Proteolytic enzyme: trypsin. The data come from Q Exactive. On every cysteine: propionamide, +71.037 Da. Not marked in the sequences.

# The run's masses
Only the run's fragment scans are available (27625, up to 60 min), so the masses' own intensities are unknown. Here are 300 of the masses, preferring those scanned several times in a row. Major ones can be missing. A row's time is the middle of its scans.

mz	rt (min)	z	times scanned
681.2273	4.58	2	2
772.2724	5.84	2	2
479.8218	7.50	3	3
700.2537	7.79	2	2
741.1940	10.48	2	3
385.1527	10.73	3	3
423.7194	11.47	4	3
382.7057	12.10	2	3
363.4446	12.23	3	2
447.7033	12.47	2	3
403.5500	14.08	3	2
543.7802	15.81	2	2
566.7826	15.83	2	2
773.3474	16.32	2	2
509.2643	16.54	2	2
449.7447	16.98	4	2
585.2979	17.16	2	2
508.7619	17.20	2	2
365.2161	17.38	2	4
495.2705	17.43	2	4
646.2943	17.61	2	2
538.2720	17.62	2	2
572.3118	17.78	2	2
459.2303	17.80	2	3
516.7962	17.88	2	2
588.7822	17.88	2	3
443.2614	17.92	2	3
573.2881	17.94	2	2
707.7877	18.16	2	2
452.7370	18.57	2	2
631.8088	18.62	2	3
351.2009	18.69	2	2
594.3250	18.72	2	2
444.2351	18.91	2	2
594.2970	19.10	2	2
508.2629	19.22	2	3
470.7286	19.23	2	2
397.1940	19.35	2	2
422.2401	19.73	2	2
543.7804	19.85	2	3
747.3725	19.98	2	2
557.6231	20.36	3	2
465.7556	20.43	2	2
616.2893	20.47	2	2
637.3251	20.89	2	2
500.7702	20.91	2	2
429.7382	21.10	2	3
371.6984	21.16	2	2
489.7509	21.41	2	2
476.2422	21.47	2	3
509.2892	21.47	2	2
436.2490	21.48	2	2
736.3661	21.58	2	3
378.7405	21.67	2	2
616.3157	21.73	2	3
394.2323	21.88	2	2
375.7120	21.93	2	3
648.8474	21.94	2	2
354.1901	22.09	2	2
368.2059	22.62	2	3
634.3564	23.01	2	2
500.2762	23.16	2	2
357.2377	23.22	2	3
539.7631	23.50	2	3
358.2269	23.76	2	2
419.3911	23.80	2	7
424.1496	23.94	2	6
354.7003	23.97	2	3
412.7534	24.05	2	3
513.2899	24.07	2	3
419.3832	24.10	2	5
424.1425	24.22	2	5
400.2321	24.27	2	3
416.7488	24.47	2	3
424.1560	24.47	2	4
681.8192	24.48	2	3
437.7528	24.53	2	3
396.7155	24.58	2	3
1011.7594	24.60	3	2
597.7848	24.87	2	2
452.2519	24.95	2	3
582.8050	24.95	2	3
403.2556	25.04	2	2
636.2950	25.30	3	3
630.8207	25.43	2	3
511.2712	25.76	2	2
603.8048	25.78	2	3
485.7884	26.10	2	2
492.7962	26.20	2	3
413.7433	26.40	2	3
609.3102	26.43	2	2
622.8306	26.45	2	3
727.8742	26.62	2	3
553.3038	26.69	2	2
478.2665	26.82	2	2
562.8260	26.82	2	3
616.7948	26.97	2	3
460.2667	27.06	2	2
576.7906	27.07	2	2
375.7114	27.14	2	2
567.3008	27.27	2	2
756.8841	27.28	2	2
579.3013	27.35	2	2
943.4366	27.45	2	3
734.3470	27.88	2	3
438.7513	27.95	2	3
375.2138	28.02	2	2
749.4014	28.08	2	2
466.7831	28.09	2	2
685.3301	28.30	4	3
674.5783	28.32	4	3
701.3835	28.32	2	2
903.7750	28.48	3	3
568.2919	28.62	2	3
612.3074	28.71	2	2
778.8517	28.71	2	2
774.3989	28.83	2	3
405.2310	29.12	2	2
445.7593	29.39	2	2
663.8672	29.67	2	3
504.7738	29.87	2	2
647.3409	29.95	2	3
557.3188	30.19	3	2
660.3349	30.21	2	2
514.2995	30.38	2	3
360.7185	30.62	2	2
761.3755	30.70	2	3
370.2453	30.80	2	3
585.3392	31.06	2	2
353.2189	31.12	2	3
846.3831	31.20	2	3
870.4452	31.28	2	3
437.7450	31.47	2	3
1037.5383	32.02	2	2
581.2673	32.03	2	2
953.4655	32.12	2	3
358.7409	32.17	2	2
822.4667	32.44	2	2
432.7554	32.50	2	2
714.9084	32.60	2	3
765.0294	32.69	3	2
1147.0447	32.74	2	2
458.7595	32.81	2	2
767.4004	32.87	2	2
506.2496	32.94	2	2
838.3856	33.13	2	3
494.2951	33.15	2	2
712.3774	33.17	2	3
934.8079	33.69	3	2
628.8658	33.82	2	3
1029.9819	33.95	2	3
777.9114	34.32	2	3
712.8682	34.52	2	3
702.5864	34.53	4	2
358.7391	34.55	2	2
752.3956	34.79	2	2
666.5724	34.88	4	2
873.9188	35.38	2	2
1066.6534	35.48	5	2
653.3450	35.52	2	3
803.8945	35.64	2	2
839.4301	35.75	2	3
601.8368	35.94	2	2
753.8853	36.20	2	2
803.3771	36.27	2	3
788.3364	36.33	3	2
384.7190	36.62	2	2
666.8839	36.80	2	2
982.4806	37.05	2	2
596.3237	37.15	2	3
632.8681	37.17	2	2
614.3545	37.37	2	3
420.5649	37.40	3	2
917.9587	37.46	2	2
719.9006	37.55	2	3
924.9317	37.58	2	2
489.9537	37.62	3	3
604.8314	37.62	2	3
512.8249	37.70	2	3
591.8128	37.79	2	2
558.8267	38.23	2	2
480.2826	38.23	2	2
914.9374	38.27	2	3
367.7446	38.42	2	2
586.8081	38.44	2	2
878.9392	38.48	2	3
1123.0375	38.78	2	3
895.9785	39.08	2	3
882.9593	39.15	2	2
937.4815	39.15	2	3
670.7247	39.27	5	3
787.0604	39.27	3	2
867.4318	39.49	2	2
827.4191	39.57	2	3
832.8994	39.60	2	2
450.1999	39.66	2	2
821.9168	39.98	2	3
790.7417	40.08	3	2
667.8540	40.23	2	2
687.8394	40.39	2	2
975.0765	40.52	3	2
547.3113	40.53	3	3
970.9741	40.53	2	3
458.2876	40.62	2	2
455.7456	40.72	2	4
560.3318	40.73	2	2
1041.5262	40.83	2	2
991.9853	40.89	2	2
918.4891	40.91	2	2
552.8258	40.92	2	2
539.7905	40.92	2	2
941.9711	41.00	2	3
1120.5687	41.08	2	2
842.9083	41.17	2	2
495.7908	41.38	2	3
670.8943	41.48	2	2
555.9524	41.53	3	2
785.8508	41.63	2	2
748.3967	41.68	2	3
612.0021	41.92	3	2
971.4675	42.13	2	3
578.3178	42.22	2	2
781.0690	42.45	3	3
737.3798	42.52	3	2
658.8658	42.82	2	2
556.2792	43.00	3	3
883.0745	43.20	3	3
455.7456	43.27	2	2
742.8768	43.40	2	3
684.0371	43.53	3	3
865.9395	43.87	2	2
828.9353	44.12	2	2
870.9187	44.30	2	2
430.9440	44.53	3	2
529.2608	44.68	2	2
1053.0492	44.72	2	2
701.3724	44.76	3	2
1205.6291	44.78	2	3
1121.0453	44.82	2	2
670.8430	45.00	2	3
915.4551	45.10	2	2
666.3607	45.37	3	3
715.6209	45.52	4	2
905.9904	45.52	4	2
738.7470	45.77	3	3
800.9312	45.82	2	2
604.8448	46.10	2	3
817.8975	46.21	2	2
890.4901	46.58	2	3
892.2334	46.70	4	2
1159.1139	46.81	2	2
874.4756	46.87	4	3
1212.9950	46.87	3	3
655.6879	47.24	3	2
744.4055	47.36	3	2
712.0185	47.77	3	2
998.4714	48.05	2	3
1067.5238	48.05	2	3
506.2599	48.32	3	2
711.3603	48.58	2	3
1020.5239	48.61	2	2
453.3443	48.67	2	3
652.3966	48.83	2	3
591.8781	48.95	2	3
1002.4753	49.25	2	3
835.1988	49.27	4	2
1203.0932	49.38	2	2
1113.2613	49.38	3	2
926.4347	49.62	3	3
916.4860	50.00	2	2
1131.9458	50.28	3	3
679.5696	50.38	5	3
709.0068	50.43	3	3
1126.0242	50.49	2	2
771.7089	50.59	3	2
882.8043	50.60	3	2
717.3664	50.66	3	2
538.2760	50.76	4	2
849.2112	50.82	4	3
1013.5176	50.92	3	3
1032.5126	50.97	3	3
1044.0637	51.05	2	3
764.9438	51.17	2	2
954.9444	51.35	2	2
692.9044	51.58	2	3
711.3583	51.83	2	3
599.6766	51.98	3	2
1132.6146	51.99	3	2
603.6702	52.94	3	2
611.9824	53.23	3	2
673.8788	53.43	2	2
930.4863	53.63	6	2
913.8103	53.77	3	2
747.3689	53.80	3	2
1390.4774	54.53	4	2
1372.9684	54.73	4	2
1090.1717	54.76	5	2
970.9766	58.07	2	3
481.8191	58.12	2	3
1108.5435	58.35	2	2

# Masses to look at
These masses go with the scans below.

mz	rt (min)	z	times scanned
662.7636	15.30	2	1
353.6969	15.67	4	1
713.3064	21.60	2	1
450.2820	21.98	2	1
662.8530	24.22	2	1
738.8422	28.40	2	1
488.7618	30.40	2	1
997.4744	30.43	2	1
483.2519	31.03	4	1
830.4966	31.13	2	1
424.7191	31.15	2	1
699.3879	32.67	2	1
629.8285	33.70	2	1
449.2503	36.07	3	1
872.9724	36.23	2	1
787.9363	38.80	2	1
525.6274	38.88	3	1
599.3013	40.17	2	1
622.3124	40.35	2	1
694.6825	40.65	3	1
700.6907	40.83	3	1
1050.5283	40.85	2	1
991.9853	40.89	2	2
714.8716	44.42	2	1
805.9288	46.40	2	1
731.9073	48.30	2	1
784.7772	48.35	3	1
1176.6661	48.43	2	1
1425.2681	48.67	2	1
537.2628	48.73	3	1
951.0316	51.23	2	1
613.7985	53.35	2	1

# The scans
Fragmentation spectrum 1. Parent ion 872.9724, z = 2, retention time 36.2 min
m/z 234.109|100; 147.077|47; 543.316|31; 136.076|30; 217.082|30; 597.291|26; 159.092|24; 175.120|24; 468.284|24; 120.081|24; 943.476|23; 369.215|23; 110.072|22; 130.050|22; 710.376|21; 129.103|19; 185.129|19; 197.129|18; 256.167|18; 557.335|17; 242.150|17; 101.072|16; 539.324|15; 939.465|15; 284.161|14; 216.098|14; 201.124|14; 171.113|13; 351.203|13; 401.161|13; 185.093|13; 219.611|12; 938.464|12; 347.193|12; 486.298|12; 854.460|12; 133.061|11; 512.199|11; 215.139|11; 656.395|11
Peptide matches: no peptide assigned

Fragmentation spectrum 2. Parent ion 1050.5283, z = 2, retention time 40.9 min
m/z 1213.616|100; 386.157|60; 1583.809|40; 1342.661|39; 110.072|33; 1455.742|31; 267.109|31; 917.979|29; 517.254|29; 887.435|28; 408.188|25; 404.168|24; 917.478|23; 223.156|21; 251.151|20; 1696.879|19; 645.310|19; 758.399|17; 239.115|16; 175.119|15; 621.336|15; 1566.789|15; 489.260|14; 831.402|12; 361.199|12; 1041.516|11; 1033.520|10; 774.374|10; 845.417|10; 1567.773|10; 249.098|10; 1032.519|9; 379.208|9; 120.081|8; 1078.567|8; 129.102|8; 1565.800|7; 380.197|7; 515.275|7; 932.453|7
Peptide matches:
- HEHIQLEPSALAGMAGPWR | 50%
- HEHLQLEPSALAGMAGPWR | 50%
The I/L forms fit the peaks equally well.
Fragment annotation (first sequence): 175.119 y1; 361.199 y2; 515.275 y4; 774.374 y7; 845.417 y8; 1213.616 y12; 1342.661 y13; 1455.742 y14; 1583.809 y15; 1696.879 y16; 917.478 y17²⁺; 267.109 b2; 404.168 b3; 517.254 b4; 645.310 b5; 758.399 b6; 887.435 b7; 1565.800 y15-H2O; 1566.789 y15-NH3; 249.098 b2-H2O; 386.157 b3-H2O; 1567.773 b15-H2O; 239.115 a2; 489.260 a4; 1041.516 p-H2O²⁺; 223.156 int. HI-CO; 251.151 int. HI; 379.208 int. HIQ; 380.197 int. EHI; 110.072 Imm-H; 917.979 y17²⁺ iso1

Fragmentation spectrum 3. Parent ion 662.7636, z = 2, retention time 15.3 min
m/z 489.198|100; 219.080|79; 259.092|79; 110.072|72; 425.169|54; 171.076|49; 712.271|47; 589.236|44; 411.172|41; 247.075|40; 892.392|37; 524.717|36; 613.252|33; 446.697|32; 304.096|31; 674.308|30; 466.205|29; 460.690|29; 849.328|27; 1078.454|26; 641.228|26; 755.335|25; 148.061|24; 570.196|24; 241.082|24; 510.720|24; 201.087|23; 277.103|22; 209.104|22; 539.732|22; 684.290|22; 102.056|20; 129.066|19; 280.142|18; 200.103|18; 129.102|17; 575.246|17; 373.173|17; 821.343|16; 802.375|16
Peptide matches:
- DMGEHAAHAGAEE | 99%
Fragment annotation: 148.061 y1; 277.103 y2; 613.252 y6; 684.290 y7; 755.335 y8; 892.392 y9; 446.697 y9²⁺; 1078.454 y11; 539.732 y11²⁺; 247.075 b2; 304.096 b3; 570.196 b5; 641.228 b6; 712.271 b7; 849.328 b8; 425.169 b8²⁺; 460.690 b9²⁺; 489.198 b10²⁺; 524.717 b11²⁺; 589.236 b12²⁺; 259.092 y2-H2O; 219.080 a2; 129.066 int. AG; 200.103 int. AGA; 201.087 int. AE; 209.104 int. HA; 280.142 int. HAA; 102.056 Imm-E; 110.072 Imm-H

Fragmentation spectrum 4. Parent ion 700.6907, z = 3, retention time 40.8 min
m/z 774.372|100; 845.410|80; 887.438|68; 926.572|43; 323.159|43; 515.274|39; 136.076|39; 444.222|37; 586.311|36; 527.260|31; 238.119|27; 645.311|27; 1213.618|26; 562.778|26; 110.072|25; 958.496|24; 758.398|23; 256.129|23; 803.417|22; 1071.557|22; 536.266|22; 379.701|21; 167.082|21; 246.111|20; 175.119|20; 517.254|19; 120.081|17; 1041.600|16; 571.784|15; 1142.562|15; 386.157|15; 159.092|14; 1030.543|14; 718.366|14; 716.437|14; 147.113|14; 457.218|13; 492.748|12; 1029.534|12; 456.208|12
Peptide matches:
- HEHIQLEPSALAGMAGPWR | 50%
- HEHLQLEPSALAGMAGPWR | 50%
The I/L forms fit the peaks equally well.
Fragment annotation (first sequence): 175.119 y1; 515.274 y4; 586.311 y5; 774.372 y7; 845.410 y8; 958.496 y9; 1029.534 y10; 1213.618 y12; 517.254 b4; 645.311 b5; 323.159 b5²⁺; 758.398 b6; 379.701 b6²⁺; 887.438 b7; 444.222 b7²⁺; 492.748 b8²⁺; 536.266 b9²⁺; 1142.562 b10; 571.784 b10²⁺; 386.157 b3-H2O; 527.260 b9-H2O²⁺; 562.778 b10-H2O²⁺; 238.119 int. PSA-H2O; 256.129 int. PSA; 110.072 Imm-H; 159.092 Imm-W; 1030.543 y10 iso1

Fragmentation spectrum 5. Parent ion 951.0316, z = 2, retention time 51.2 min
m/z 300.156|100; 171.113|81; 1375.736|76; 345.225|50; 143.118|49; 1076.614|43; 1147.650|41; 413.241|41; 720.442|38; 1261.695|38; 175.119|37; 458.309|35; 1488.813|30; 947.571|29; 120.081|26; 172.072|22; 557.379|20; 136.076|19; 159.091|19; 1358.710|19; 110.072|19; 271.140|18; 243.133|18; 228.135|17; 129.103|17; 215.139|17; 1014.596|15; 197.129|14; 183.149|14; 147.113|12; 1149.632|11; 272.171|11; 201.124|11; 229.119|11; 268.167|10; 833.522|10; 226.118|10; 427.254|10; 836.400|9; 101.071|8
Peptide matches:
- AVELLNNAENIYVIGLR | 99%
Fragment annotation: 175.119 y1; 345.225 y3; 458.309 y4; 557.379 y5; 720.442 y6; 833.522 y7; 947.571 y8; 1076.614 y9; 1147.650 y10; 1261.695 y11; 1375.736 y12; 1488.813 y13; 171.113 b2; 300.156 b3; 413.241 b4; 1358.710 y12-NH3; 143.118 a2; 201.124 int. VE-CO; 215.139 int. EL-CO; 228.135 int. LN; 229.119 int. VE; 243.133 int. EL; 136.076 Imm-Y

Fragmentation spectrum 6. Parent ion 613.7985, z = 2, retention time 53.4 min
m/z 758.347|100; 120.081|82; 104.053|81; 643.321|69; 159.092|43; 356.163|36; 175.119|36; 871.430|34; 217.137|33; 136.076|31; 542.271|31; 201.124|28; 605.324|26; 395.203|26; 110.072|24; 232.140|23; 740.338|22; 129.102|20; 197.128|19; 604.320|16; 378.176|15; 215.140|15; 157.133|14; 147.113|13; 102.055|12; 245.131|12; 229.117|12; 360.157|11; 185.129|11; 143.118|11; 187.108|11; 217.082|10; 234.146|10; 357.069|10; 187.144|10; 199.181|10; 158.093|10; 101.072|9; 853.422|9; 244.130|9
Peptide matches:
- (pyro)-QIMLDTFYGR | 99%
Fragment annotation: 175.119 y1; 232.140 y2; 395.203 y3; 542.271 y4; 643.321 y5; 758.347 y6; 871.430 y7; 356.163 b3; 158.093 y1-NH3; 378.176 y3-NH3; 740.338 y6-H2O; 853.422 y7-H2O; 197.128 a2; 201.124 int. LD-CO; 217.082 int. DT; 217.137 int. IM-CO; 229.117 int. LD; 245.131 int. IM; 360.157 int. MLD; 101.072 Imm-Q; 104.053 Imm-M; 120.081 Imm-F; 136.076 Imm-Y

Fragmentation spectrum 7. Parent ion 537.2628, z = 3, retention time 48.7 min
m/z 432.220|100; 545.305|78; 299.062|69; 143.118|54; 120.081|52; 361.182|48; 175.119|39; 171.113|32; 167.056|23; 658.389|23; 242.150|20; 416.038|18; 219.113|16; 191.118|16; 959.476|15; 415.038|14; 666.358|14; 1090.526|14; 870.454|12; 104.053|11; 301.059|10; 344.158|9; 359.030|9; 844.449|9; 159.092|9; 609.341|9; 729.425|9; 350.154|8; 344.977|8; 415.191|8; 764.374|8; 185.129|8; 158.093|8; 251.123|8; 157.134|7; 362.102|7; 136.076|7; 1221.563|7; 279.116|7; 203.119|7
Peptide matches:
- AVAFMMDDALLAGER | 99%
Fragment annotation: 175.119 y1; 361.182 y3; 432.220 y4; 545.305 y5; 658.389 y6; 729.425 y7; 844.449 y8; 959.476 y9; 1090.526 y10; 1221.563 y11; 171.113 b2; 242.150 b3; 158.093 y1-NH3; 344.158 y3-NH3; 415.191 y4-NH3; 143.118 a2; 157.134 int. AL-CO; 185.129 int. AL; 191.118 int. AF-CO; 219.113 int. AF; 251.123 int. FM-CO; 279.116 int. FM; 350.154 int. AFM; 362.102 int. MDD; 104.053 Imm-M; 120.081 Imm-F

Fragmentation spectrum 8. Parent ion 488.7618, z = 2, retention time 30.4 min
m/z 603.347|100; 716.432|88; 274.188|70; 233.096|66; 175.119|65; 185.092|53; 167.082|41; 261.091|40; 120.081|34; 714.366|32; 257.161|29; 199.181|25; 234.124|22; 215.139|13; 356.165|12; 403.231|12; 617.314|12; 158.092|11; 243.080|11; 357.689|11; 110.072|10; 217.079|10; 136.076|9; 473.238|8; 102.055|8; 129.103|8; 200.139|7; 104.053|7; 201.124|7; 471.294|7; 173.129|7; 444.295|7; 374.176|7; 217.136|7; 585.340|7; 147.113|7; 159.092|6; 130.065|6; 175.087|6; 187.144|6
Peptide matches:
- EMLISEVR | 99%
Fragment annotation: 175.119 y1; 274.188 y2; 403.231 y3; 603.347 y5; 716.432 y6; 261.091 b2; 374.176 b3; 158.092 y1-NH3; 257.161 y2-NH3; 473.238 y4-NH3; 585.340 y5-H2O; 243.080 b2-H2O; 356.165 b3-H2O; 102.055 a1; 233.096 a2; 173.129 int. IS-CO; 201.124 int. IS; 104.053 Imm-M

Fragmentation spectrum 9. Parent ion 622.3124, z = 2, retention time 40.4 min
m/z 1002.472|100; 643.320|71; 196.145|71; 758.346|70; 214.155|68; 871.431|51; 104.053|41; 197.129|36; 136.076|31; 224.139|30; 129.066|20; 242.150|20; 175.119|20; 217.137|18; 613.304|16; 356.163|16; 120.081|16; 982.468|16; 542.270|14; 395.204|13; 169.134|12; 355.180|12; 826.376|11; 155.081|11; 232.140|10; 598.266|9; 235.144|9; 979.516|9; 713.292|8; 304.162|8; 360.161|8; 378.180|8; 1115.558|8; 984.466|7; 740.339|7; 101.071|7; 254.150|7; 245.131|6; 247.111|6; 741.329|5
Compared with scan 6, the neutral mass is about 17.03 Da heavier. Shared peaks include that scan's y1, y2, y3, y4, y5, y6 and y7.
Peptide matches:
- QIMLDTFYGR | 99%
Fragment annotation: 175.119 y1; 232.140 y2; 395.204 y3; 542.270 y4; 643.320 y5; 758.346 y6; 871.431 y7; 1002.472 y8; 1115.558 y9; 242.150 b2; 378.180 y3-NH3; 740.339 y6-H2O; 984.466 y8-H2O; 224.139 b2-H2O; 355.180 b3-H2O; 356.163 b3-NH3; 101.071 a1; 214.155 a2; 613.304 p-H2O²⁺; 217.137 int. IM-CO; 245.131 int. IM; 360.161 int. MLD; 104.053 Imm-M; 120.081 Imm-F; 136.076 Imm-Y

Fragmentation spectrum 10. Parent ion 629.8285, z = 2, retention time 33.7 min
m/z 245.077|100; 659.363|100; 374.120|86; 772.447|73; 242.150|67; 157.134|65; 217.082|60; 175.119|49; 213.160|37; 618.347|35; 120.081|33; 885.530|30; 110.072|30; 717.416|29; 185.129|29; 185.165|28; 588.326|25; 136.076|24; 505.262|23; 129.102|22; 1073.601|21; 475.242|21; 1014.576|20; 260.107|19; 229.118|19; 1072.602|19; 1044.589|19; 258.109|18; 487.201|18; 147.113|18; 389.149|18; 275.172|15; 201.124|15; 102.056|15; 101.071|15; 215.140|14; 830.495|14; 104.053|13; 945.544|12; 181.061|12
Peptide matches:
- DEELIALYHR | 50%
- DEELLALYHR | 50%
The I/L forms fit the peaks equally well.
Fragment annotation (first sequence): 175.119 y1; 475.242 y3; 588.326 y4; 659.363 y5; 772.447 y6; 885.530 y7; 1014.576 y8; 245.077 b2; 374.120 b3; 487.201 b4; 217.082 a2; 102.056 Imm-E; 110.072 Imm-H; 136.076 Imm-Y
Probable second peptide in the scan: ALGANLVLTEGAK/2 at m/z 628.87, with 147.113 y1; 185.129 b2; 242.150 b3; 275.172 y3; 505.262 y5; 618.347 y6; 717.416 y7; 830.495 y8; 1072.602 y11

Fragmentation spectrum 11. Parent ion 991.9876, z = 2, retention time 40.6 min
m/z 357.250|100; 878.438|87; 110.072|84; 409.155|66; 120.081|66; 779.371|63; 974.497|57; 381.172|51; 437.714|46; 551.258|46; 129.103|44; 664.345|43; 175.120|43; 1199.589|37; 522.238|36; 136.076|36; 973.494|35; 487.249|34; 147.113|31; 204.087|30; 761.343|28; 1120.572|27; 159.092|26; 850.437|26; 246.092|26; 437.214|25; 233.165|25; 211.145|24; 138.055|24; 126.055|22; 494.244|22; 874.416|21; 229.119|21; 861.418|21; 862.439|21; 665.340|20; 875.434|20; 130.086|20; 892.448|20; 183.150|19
Peptide matches: unidentified

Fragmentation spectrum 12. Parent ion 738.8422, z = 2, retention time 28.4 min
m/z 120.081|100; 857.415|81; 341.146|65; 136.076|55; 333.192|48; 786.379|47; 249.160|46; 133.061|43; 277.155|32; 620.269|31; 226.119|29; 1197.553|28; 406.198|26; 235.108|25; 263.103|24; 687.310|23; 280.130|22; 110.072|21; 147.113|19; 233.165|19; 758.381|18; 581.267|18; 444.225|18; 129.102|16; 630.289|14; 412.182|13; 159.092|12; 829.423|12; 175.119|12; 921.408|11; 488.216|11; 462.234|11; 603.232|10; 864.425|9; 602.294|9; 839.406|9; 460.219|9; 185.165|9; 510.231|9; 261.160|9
Peptide matches:
- YLSEHGVAPQDFN | 98%
Fragment annotation: 133.061 y1; 280.130 y2; 620.269 y5; 277.155 b2; 630.289 b5; 687.310 b6; 786.379 b7; 857.415 b8; 1197.553 b11; 263.103 y2-NH3; 839.406 b8-H2O; 249.160 a2; 602.294 a5; 758.381 a7; 829.423 a8; 226.119 int. PQ; 341.146 int. PQD; 412.182 int. APQD; 488.216 int. PQDF; 110.072 Imm-H; 120.081 Imm-F; 136.076 Imm-Y

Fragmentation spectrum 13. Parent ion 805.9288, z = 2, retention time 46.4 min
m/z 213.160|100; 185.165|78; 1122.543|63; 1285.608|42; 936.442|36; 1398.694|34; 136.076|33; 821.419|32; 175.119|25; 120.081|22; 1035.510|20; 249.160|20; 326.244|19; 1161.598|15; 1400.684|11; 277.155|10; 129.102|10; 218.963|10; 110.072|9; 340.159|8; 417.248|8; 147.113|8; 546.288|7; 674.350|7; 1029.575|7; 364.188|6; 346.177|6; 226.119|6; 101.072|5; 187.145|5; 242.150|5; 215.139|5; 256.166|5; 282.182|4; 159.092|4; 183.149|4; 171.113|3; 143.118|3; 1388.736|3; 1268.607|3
Peptide matches:
- IVLYSVDFQEIER | 99%
Fragment annotation: 175.119 y1; 417.248 y3; 546.288 y4; 674.350 y5; 821.419 y6; 936.442 y7; 1035.510 y8; 1122.543 y9; 1285.608 y10; 1398.694 y11; 213.160 b2; 326.244 b3; 185.165 a2; 249.160 int. LY-CO; 277.155 int. LY; 346.177 int. LYS-H2O; 364.188 int. LYS; 101.072 Imm-Q; 120.081 Imm-F; 136.076 Imm-Y

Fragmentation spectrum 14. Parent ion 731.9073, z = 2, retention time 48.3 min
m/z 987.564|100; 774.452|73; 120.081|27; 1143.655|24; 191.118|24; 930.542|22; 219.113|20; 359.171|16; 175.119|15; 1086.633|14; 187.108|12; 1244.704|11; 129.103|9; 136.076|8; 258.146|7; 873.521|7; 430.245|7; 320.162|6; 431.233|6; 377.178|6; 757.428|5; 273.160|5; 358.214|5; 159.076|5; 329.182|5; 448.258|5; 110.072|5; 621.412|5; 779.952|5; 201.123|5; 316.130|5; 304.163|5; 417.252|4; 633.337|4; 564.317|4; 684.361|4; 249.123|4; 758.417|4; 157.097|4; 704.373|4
Peptide matches:
- AFTGVGGVPLFIER | 99%
Fragment annotation: 175.119 y1; 304.163 y2; 564.317 y4; 774.452 y6; 873.521 y7; 930.542 y8; 987.564 y9; 1086.633 y10; 1143.655 y11; 1244.704 y12; 219.113 b2; 320.162 b3; 757.428 y6-NH3; 359.171 b4-H2O; 191.118 a2; 129.103 int. GV-CO; 157.097 int. GV; 159.076 int. TG; 249.123 int. FT; 258.146 int. TGV; 358.214 int. PLF; 120.081 Imm-F

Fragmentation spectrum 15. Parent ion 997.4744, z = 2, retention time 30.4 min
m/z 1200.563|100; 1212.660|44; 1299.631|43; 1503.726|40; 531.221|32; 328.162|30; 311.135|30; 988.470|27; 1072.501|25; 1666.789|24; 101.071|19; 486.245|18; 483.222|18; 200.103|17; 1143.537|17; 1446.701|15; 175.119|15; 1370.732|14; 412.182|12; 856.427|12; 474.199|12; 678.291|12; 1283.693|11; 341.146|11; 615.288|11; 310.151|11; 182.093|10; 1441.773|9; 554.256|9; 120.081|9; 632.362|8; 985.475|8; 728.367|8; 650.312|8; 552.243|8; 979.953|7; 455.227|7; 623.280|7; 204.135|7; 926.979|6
Peptide matches:
- QAQYGFVGASEQLESSHR | 99%
Fragment annotation: 175.119 y1; 486.245 y4; 615.288 y5; 728.367 y6; 856.427 y7; 985.475 y8; 1072.501 y9; 1143.537 y10; 1200.563 y11; 1299.631 y12; 650.312 y12²⁺; 1446.701 y13; 1503.726 y14; 1666.789 y15; 200.103 b2; 328.162 b3; 182.093 b2-H2O; 310.151 b3-H2O; 311.135 b3-NH3; 474.199 b4-NH3; 531.221 b5-NH3; 678.291 b6-NH3; 101.071 a1; 988.470 p-H2O²⁺; 120.081 Imm-F
Probable second peptide in the scan: AAPDGAAASAPAGQQVSLLDGK/2 at m/z 998.02, with 204.135 y2; 412.182 b5; 483.222 b6; 554.256 b7; 632.362 y6; 1212.660 y12; 1283.693 y13; 1370.732 y14; 1441.773 y15

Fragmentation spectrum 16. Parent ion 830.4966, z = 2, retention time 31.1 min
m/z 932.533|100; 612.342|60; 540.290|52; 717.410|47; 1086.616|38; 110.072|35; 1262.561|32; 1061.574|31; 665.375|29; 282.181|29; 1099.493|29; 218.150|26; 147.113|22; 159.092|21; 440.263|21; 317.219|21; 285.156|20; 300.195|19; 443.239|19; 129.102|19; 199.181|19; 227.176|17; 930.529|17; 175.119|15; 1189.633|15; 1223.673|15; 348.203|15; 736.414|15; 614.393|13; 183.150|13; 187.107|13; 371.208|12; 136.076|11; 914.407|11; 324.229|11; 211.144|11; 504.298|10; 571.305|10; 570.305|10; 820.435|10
Peptide matches:
- ILPLHGVTTNPSIVAK | 99%
Fragment annotation: 147.113 y1; 218.150 y2; 317.219 y3; 614.393 y6; 930.529 y9; 1086.616 y11; 1223.673 y12; 612.342 y12²⁺; 717.410 y14²⁺; 227.176 b2; 324.229 b3; 129.102 y1-H2O; 300.195 y3-NH3; 199.181 a2; 348.203 int. PLH; 110.072 Imm-H

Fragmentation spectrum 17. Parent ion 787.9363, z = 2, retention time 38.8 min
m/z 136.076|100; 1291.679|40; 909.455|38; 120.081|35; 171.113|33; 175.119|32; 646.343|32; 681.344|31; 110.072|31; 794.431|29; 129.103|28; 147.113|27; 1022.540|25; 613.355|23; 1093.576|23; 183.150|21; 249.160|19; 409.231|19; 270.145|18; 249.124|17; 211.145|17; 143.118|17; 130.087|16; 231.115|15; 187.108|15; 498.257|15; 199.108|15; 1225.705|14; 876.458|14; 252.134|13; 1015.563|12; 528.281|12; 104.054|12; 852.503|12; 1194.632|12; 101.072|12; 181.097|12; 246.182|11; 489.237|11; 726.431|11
Peptide matches:
- GLLPTALDISANPHR | 99%
Fragment annotation: 175.119 y1; 409.231 y3; 681.344 y6; 794.431 y7; 909.455 y8; 1022.540 y9; 1093.576 y10; 1194.632 y11; 1291.679 y12; 646.343 y12²⁺; 171.113 b2; 143.118 a2; 181.097 int. PT-H2O; 183.150 int. LP-CO; 199.108 int. PT; 211.145 int. LP; 252.134 int. PTA-H2O; 270.145 int. PTA; 498.257 int. PTALD; 110.072 Imm-H

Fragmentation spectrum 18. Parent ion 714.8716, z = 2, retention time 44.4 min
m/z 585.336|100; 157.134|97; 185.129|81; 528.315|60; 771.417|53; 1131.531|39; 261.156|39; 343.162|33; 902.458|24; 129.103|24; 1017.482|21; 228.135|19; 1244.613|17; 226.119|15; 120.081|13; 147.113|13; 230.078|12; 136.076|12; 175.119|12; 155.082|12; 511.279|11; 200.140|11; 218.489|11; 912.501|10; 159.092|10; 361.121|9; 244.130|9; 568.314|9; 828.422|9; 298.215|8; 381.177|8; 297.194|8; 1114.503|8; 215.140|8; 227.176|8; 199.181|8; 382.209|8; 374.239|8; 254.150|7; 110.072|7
Peptide matches:
- ALLNDMWGPGLNK | 99%
Fragment annotation: 147.113 y1; 261.156 y2; 374.239 y3; 528.315 y5; 585.336 y6; 771.417 y7; 902.458 y8; 1017.482 y9; 1131.531 y10; 1244.613 y11; 185.129 b2; 298.215 b3; 129.103 y1-H2O; 244.130 y2-NH3; 568.314 y6-NH3; 1114.503 y10-NH3; 157.134 a2; 155.082 int. GP; 199.181 int. LL-CO; 200.140 int. LN-CO; 227.176 int. LL; 228.135 int. LN; 230.078 int. ND; 343.162 int. LND; 361.121 int. NDM; 382.209 int. PGLN; 159.092 Imm-W

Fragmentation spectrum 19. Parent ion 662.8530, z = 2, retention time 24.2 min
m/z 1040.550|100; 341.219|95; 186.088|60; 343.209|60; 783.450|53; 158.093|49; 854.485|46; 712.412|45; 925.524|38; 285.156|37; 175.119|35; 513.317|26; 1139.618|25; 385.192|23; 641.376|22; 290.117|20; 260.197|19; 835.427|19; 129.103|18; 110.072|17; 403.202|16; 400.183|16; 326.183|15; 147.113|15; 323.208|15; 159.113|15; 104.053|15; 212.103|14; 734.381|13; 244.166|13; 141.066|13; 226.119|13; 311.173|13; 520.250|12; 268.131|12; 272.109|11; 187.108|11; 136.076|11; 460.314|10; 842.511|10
Peptide matches:
- NAVDAAAAQGIPAR | 99%
Fragment annotation: 175.119 y1; 343.209 y3; 513.317 y5; 641.376 y6; 712.412 y7; 783.450 y8; 854.485 y9; 925.524 y10; 1040.550 y11; 1139.618 y12; 186.088 b2; 285.156 b3; 400.183 b4; 326.183 y3-NH3; 268.131 b3-NH3; 158.093 a2

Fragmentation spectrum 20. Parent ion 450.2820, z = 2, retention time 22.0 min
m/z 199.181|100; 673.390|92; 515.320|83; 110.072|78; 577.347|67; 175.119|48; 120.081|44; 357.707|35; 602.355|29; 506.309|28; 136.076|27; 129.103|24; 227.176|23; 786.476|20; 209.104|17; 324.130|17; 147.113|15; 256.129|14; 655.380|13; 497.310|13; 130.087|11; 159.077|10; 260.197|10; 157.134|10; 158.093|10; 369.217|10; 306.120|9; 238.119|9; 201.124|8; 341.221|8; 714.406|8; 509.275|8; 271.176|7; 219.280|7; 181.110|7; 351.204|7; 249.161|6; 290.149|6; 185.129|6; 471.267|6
Peptide matches:
- IIASPGTIK | 99%
Fragment annotation: 147.113 y1; 260.197 y2; 515.320 y5; 602.355 y6; 673.390 y7; 786.476 y8; 227.176 b2; 129.103 y1-H2O; 130.087 y1-NH3; 201.124 y4-NH3²⁺; 497.310 y5-H2O; 249.161 y5-H2O²⁺; 655.380 y7-H2O; 199.181 a2; 157.134 int. IA-CO; 159.077 int. AS; 185.129 int. IA; 238.119 int. ASP-H2O; 256.129 int. ASP; 369.217 int. IASP

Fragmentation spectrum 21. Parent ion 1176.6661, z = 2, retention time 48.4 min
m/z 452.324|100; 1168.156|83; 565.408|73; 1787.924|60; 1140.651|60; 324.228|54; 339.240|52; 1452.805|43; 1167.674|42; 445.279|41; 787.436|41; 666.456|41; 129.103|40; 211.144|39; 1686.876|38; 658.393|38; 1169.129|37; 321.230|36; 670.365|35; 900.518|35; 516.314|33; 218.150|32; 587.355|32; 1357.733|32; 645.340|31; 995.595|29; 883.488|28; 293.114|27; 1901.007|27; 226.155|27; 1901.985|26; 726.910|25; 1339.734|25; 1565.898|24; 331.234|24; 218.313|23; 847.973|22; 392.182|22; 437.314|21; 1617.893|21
Peptide matches:
- KPLIITGSNAGSEAIIEAAANIAK | 99%
Fragment annotation: 218.150 y2; 331.234 y3; 445.279 y4; 516.314 y5; 587.355 y6; 658.393 y7; 787.436 y8; 900.518 y9; 1357.733 y14; 1686.876 y18; 1787.924 y19; 1901.007 y20; 226.155 b2; 339.240 b3; 452.324 b4; 565.408 b5; 666.456 b6; 995.595 b10; 1339.734 b14; 670.365 b14²⁺; 1452.805 b15; 726.910 b15²⁺; 1565.898 b16; 847.973 b17²⁺; 883.488 b18²⁺; 129.103 y1-H2O; 321.230 b3-H2O; 1167.674 p-H2O²⁺; 1168.156 p-NH3²⁺; 211.144 int. PL; 324.228 int. PLI; 437.314 int. PLII

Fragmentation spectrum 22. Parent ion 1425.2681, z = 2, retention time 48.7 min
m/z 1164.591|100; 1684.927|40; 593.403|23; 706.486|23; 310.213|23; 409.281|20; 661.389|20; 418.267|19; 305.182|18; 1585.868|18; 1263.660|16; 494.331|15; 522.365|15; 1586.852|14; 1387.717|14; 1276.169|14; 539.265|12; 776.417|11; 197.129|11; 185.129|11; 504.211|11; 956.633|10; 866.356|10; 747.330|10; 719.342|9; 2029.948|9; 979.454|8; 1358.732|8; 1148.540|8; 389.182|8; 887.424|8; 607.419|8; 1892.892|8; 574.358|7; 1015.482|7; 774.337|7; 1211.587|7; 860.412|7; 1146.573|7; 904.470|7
Peptide matches:
- IAIPVLVIHGDDDQVVPYQDSGVLSAK isolated at M+1 | 99%
Fragment annotation: 305.182 y3; 418.267 y4; 574.358 y6; 661.389 y7; 776.417 y8; 904.470 y9; 1164.591 y11; 1263.660 y12; 1892.892 y18; 2029.948 y19; 1015.482 y19²⁺; 1276.169 y24²⁺; 185.129 b2; 494.331 b5; 607.419 b6; 706.486 b7; 956.633 b9; 1358.732 b13; 1585.868 b15; 1684.927 b16; 1146.573 y11-H2O; 197.129 int. PV; 310.213 int. IPV; 389.182 int. PYQ; 409.281 int. PVLV; 504.211 int. PYQD; 522.365 int. PVLVI

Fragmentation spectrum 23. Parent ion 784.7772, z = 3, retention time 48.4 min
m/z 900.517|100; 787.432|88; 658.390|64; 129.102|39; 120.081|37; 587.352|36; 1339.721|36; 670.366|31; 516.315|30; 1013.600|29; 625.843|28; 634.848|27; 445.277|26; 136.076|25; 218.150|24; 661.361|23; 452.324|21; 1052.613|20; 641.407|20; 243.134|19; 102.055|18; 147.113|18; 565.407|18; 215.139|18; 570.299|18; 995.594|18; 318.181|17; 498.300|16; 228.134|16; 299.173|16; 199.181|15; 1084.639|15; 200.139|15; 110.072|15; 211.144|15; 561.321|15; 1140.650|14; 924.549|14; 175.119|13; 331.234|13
The same neutral mass as scan 21, at another charge and at about the same time. The peaks in common include that scan's y2, y3, y4, y5, y6, y7, y8 and y9.
Peptide matches:
- KPLIITGSNAGSEAIIEAAANIAK | 99%
Fragment annotation: 147.113 y1; 218.150 y2; 331.234 y3; 445.277 y4; 516.315 y5; 587.352 y6; 658.390 y7; 787.432 y8; 900.517 y9; 1013.600 y10; 1084.639 y11; 452.324 b4; 565.407 b5; 924.549 b9; 995.594 b10; 498.300 b10²⁺; 1052.613 b11; 634.848 b13²⁺; 1339.721 b14; 670.366 b14²⁺; 129.102 y1-H2O; 200.139 y2-H2O; 561.321 b12-H2O²⁺; 625.843 b13-H2O²⁺; 661.361 b14-H2O²⁺; 211.144 int. PL; 215.139 int. IT; 228.134 int. NI; 243.134 int. IE; 299.173 int. ANI; 102.055 Imm-E

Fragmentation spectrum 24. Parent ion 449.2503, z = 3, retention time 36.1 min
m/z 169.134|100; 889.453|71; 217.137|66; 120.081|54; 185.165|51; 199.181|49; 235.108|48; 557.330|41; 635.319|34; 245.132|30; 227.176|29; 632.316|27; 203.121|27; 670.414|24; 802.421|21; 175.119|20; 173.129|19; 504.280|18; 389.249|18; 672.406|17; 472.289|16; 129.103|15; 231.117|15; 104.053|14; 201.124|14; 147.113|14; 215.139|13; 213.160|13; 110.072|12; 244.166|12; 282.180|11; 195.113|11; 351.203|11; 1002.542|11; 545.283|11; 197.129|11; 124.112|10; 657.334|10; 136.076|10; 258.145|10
Peptide matches:
- LMVISGLSGHGFK | 99%
Fragment annotation: 147.113 y1; 351.203 y3; 545.283 y5; 632.316 y6; 802.421 y8; 889.453 y9; 1002.542 y10; 245.132 b2; 129.103 y1-H2O; 217.137 a2; 258.145 int. ISG; 104.053 Imm-M; 110.072 Imm-H; 120.081 Imm-F

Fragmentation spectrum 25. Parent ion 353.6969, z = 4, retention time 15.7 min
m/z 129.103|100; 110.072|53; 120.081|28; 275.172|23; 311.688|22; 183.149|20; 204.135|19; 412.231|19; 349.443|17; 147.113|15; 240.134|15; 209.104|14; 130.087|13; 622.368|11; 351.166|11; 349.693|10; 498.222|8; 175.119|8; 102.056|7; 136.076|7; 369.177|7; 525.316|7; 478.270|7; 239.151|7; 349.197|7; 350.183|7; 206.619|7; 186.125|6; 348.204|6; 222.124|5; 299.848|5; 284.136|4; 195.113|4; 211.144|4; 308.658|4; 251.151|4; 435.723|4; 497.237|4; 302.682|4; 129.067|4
Peptide matches:
- QKEEFKPIHAGK | 99%
Fragment annotation: 147.113 y1; 204.135 y2; 275.172 y3; 412.231 y4; 206.619 y4²⁺; 525.316 y5; 622.368 y6; 311.688 y6²⁺; 299.848 y8³⁺; 129.103 y1-H2O; 130.087 y1-NH3; 186.125 y2-H2O; 239.151 b2-H2O; 240.134 b2-NH3; 369.177 b3-NH3; 497.237 b4-H2O; 498.222 b4-NH3; 435.723 b7-NH3²⁺; 349.197 p-H2O⁴⁺; 349.443 p-NH3⁴⁺; 129.067 int. AG; 183.149 int. PI-CO; 209.104 int. HA; 211.144 int. PI; 251.151 int. IH; 348.204 int. PIH; 102.056 Imm-E; 110.072 Imm-H; 120.081 Imm-F; 349.693 p-NH3⁴⁺ iso1

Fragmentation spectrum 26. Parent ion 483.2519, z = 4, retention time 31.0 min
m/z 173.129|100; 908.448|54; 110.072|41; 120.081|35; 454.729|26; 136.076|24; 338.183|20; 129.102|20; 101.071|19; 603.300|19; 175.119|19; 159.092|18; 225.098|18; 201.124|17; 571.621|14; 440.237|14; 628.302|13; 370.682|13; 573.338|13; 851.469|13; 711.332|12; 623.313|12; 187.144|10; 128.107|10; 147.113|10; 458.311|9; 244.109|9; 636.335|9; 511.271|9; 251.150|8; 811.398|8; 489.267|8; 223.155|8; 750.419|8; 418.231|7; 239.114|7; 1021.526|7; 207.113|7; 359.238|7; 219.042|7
Peptide matches:
- TVQGWLSHLPAHYHQR | 99%
Fragment annotation: 175.119 y1; 440.237 y3; 603.300 y4; 370.682 y5²⁺; 811.398 y6; 908.448 y7; 454.729 y7²⁺; 1021.526 y8; 511.271 y8²⁺; 623.313 y10²⁺; 201.124 b2; 173.129 a2; 223.155 int. HL-CO; 225.098 int. SH; 244.109 int. GW; 251.150 int. HL; 338.183 int. LSH; 101.071 Imm-Q; 110.072 Imm-H; 136.076 Imm-Y; 159.092 Imm-W
Probable second peptide in the scan: THLTEEVFAAAEK/3 at m/z 482.58, with 147.113 y1; 239.114 b2; 418.231 y4; 489.267 y5; 636.335 y6; 711.332 b6

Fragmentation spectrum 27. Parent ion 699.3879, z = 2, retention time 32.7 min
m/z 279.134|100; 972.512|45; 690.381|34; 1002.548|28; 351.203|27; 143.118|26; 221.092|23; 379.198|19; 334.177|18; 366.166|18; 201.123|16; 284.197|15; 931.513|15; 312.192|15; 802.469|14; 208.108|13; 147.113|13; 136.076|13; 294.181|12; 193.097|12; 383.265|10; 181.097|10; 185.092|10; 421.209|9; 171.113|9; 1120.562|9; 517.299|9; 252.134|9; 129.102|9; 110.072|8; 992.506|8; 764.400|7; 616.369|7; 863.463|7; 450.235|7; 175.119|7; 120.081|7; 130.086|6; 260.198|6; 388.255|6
Peptide matches:
- QPAVAESVVEQIK | 99%
Fragment annotation: 147.113 y1; 260.198 y2; 388.255 y3; 517.299 y4; 616.369 y5; 802.469 y7; 931.513 y8; 1002.548 y9; 129.102 y1-H2O; 130.086 y1-NH3; 208.108 b2-H2O; 379.198 b4-NH3; 450.235 b5-NH3; 764.400 b8-H2O; 863.463 b9-H2O; 992.506 b10-H2O; 1120.562 b11-H2O; 690.381 p-H2O²⁺

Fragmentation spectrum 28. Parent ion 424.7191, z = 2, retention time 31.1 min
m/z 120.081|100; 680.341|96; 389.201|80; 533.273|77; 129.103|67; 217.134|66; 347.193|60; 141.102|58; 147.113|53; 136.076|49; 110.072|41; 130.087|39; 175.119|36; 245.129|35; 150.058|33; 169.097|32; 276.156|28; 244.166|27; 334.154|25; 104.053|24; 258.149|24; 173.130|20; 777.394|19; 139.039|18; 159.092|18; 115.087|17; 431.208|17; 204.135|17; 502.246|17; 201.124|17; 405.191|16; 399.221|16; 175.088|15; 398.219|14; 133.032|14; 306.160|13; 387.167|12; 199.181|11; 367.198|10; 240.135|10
Peptide matches:
- APFWAEK | 99%
Fragment annotation: 147.113 y1; 276.156 y2; 347.193 y3; 533.273 y4; 680.341 y5; 777.394 y6; 389.201 y6²⁺; 169.097 b2; 502.246 b4; 129.103 y1-H2O; 130.087 y1-NH3; 258.149 y2-H2O; 141.102 a2; 217.134 int. PF-CO; 245.129 int. PF; 306.160 int. FW-CO; 334.154 int. FW; 387.167 int. WAE; 405.191 int. FWA; 431.208 int. PFW; 120.081 Imm-F; 159.092 Imm-W

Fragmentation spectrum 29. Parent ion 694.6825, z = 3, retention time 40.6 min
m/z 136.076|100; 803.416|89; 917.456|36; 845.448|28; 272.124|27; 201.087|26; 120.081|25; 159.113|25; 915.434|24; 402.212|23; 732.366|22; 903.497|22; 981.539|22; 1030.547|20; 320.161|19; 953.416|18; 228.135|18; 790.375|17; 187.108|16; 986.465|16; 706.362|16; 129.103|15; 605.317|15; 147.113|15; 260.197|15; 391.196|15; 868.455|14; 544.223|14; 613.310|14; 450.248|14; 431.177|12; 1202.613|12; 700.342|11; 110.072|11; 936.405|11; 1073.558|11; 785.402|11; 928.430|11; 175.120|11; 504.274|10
Peptide matches:
- VGYINDQYVLNPTTDELK | 90%
Fragment annotation: 147.113 y1; 260.197 y2; 605.317 y5; 706.362 y6; 803.416 y7; 402.212 y7²⁺; 917.456 y8; 1030.547 y9; 320.161 b3; 790.375 b7; 785.402 y7-H2O; 936.405 b8-NH3; 129.103 a2; 228.135 int. IN; 391.196 int. YIN; 544.223 int. PTTDE; 136.076 Imm-Y

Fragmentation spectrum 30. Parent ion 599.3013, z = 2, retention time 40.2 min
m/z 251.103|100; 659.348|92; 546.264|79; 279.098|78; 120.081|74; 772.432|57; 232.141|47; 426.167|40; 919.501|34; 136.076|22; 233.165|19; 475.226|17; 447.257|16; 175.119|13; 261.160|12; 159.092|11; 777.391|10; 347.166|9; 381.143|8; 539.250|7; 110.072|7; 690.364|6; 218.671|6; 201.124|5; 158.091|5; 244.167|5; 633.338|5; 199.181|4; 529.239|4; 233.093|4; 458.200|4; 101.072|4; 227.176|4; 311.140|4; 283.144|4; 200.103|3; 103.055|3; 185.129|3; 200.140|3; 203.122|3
Peptide matches:
- DYFLLAQDGR | 99%
Fragment annotation: 175.119 y1; 232.141 y2; 347.166 y3; 475.226 y4; 546.264 y5; 659.348 y6; 772.432 y7; 919.501 y8; 279.098 b2; 426.167 b3; 539.250 b4; 158.091 y1-NH3; 458.200 y4-NH3; 529.239 y5-NH3; 251.103 a2; 185.129 int. LA; 199.181 int. LL-CO; 200.103 int. AQ; 227.176 int. LL; 233.165 int. FL-CO; 261.160 int. FL; 283.144 int. YF-CO; 311.140 int. YF; 101.072 Imm-Q; 120.081 Imm-F; 136.076 Imm-Y

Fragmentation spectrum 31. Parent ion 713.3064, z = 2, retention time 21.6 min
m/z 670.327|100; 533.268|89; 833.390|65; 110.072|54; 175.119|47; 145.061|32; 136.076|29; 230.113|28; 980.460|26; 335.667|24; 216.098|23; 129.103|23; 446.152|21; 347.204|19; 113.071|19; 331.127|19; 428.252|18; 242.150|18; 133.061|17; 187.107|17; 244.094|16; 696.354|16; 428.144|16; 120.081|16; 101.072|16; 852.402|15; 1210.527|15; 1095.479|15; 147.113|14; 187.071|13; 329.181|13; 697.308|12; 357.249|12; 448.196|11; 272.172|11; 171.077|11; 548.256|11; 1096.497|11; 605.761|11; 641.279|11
Peptide matches:
- SGADDFYHGETAR | 99%
Fragment annotation: 175.119 y1; 347.204 y3; 533.268 y5; 670.327 y6; 335.667 y6²⁺; 833.390 y7; 980.460 y8; 1095.479 y9; 605.761 y10²⁺; 641.279 y11²⁺; 145.061 b2; 216.098 b3; 331.127 b4; 446.152 b5; 428.144 b5-H2O; 187.071 int. AD; 244.094 int. GAD; 448.196 int. FYH; 110.072 Imm-H; 120.081 Imm-F; 136.076 Imm-Y

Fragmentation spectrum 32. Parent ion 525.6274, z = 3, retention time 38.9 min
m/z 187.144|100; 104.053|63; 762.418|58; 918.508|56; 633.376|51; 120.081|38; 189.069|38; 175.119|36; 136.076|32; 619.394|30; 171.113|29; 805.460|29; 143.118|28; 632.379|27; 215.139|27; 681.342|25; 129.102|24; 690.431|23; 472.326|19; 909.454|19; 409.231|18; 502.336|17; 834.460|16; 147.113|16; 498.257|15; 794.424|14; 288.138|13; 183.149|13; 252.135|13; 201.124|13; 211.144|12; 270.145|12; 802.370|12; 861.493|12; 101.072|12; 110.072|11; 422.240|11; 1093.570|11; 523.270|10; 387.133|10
Same neutral mass as scan 17, at another charge and at about the same time. Shared peaks include that scan's b2, y1, y3, y6, y7, y8 and y10.
Peptide matches:
- GLLPTALDISANPHR | 99%
Fragment annotation: 175.119 y1; 409.231 y3; 523.270 y4; 681.342 y6; 794.424 y7; 909.454 y8; 1093.570 y10; 171.113 b2; 143.118 a2; 110.072 Imm-H

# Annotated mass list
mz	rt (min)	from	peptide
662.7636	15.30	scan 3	DMGEHAAHAGAEE
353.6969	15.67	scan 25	QKEEFKPIHAGK
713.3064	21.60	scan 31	SGADDFYHGETAR
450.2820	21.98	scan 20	IIASPGTIK
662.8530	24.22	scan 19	NAVDAAAAQGIPAR
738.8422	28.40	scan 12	YLSEHGVAPQDFN
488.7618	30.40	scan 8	EMLISEVR
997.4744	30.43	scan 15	QAQYGFVGASEQLESSHR
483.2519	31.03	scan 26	TVQGWLSHLPAHYHQR
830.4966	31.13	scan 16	ILPLHGVTTNPSIVAK
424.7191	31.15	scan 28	APFWAEK
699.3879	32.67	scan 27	QPAVAESVVEQIK
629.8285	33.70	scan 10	DEELIALYHR (I or L uncertain)
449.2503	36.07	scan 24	LMVISGLSGHGFK
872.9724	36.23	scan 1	no label
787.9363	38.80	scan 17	GLLPTALDISANPHR
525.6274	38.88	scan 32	GLLPTALDISANPHR
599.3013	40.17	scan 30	DYFLLAQDGR
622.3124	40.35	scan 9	QIMLDTFYGR
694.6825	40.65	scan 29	VGYINDQYVLNPTTDELK
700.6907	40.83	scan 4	HEHIQLEPSALAGMAGPWR (I or L uncertain)
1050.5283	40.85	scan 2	HEHIQLEPSALAGMAGPWR (I or L uncertain)
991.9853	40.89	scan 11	no label
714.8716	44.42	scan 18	ALLNDMWGPGLNK
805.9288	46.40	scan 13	IVLYSVDFQEIER
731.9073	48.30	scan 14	AFTGVGGVPLFIER
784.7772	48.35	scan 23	KPLIITGSNAGSEAIIEAAANIAK
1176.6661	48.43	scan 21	KPLIITGSNAGSEAIIEAAANIAK
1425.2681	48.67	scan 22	IAIPVLVIHGDDDQVVPYQDSGVLSAK isolated at M+1
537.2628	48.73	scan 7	AVAFMMDDALLAGER
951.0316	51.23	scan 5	AVELLNNAENIYVIGLR
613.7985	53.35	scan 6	(pyro)-QIMLDTFYGR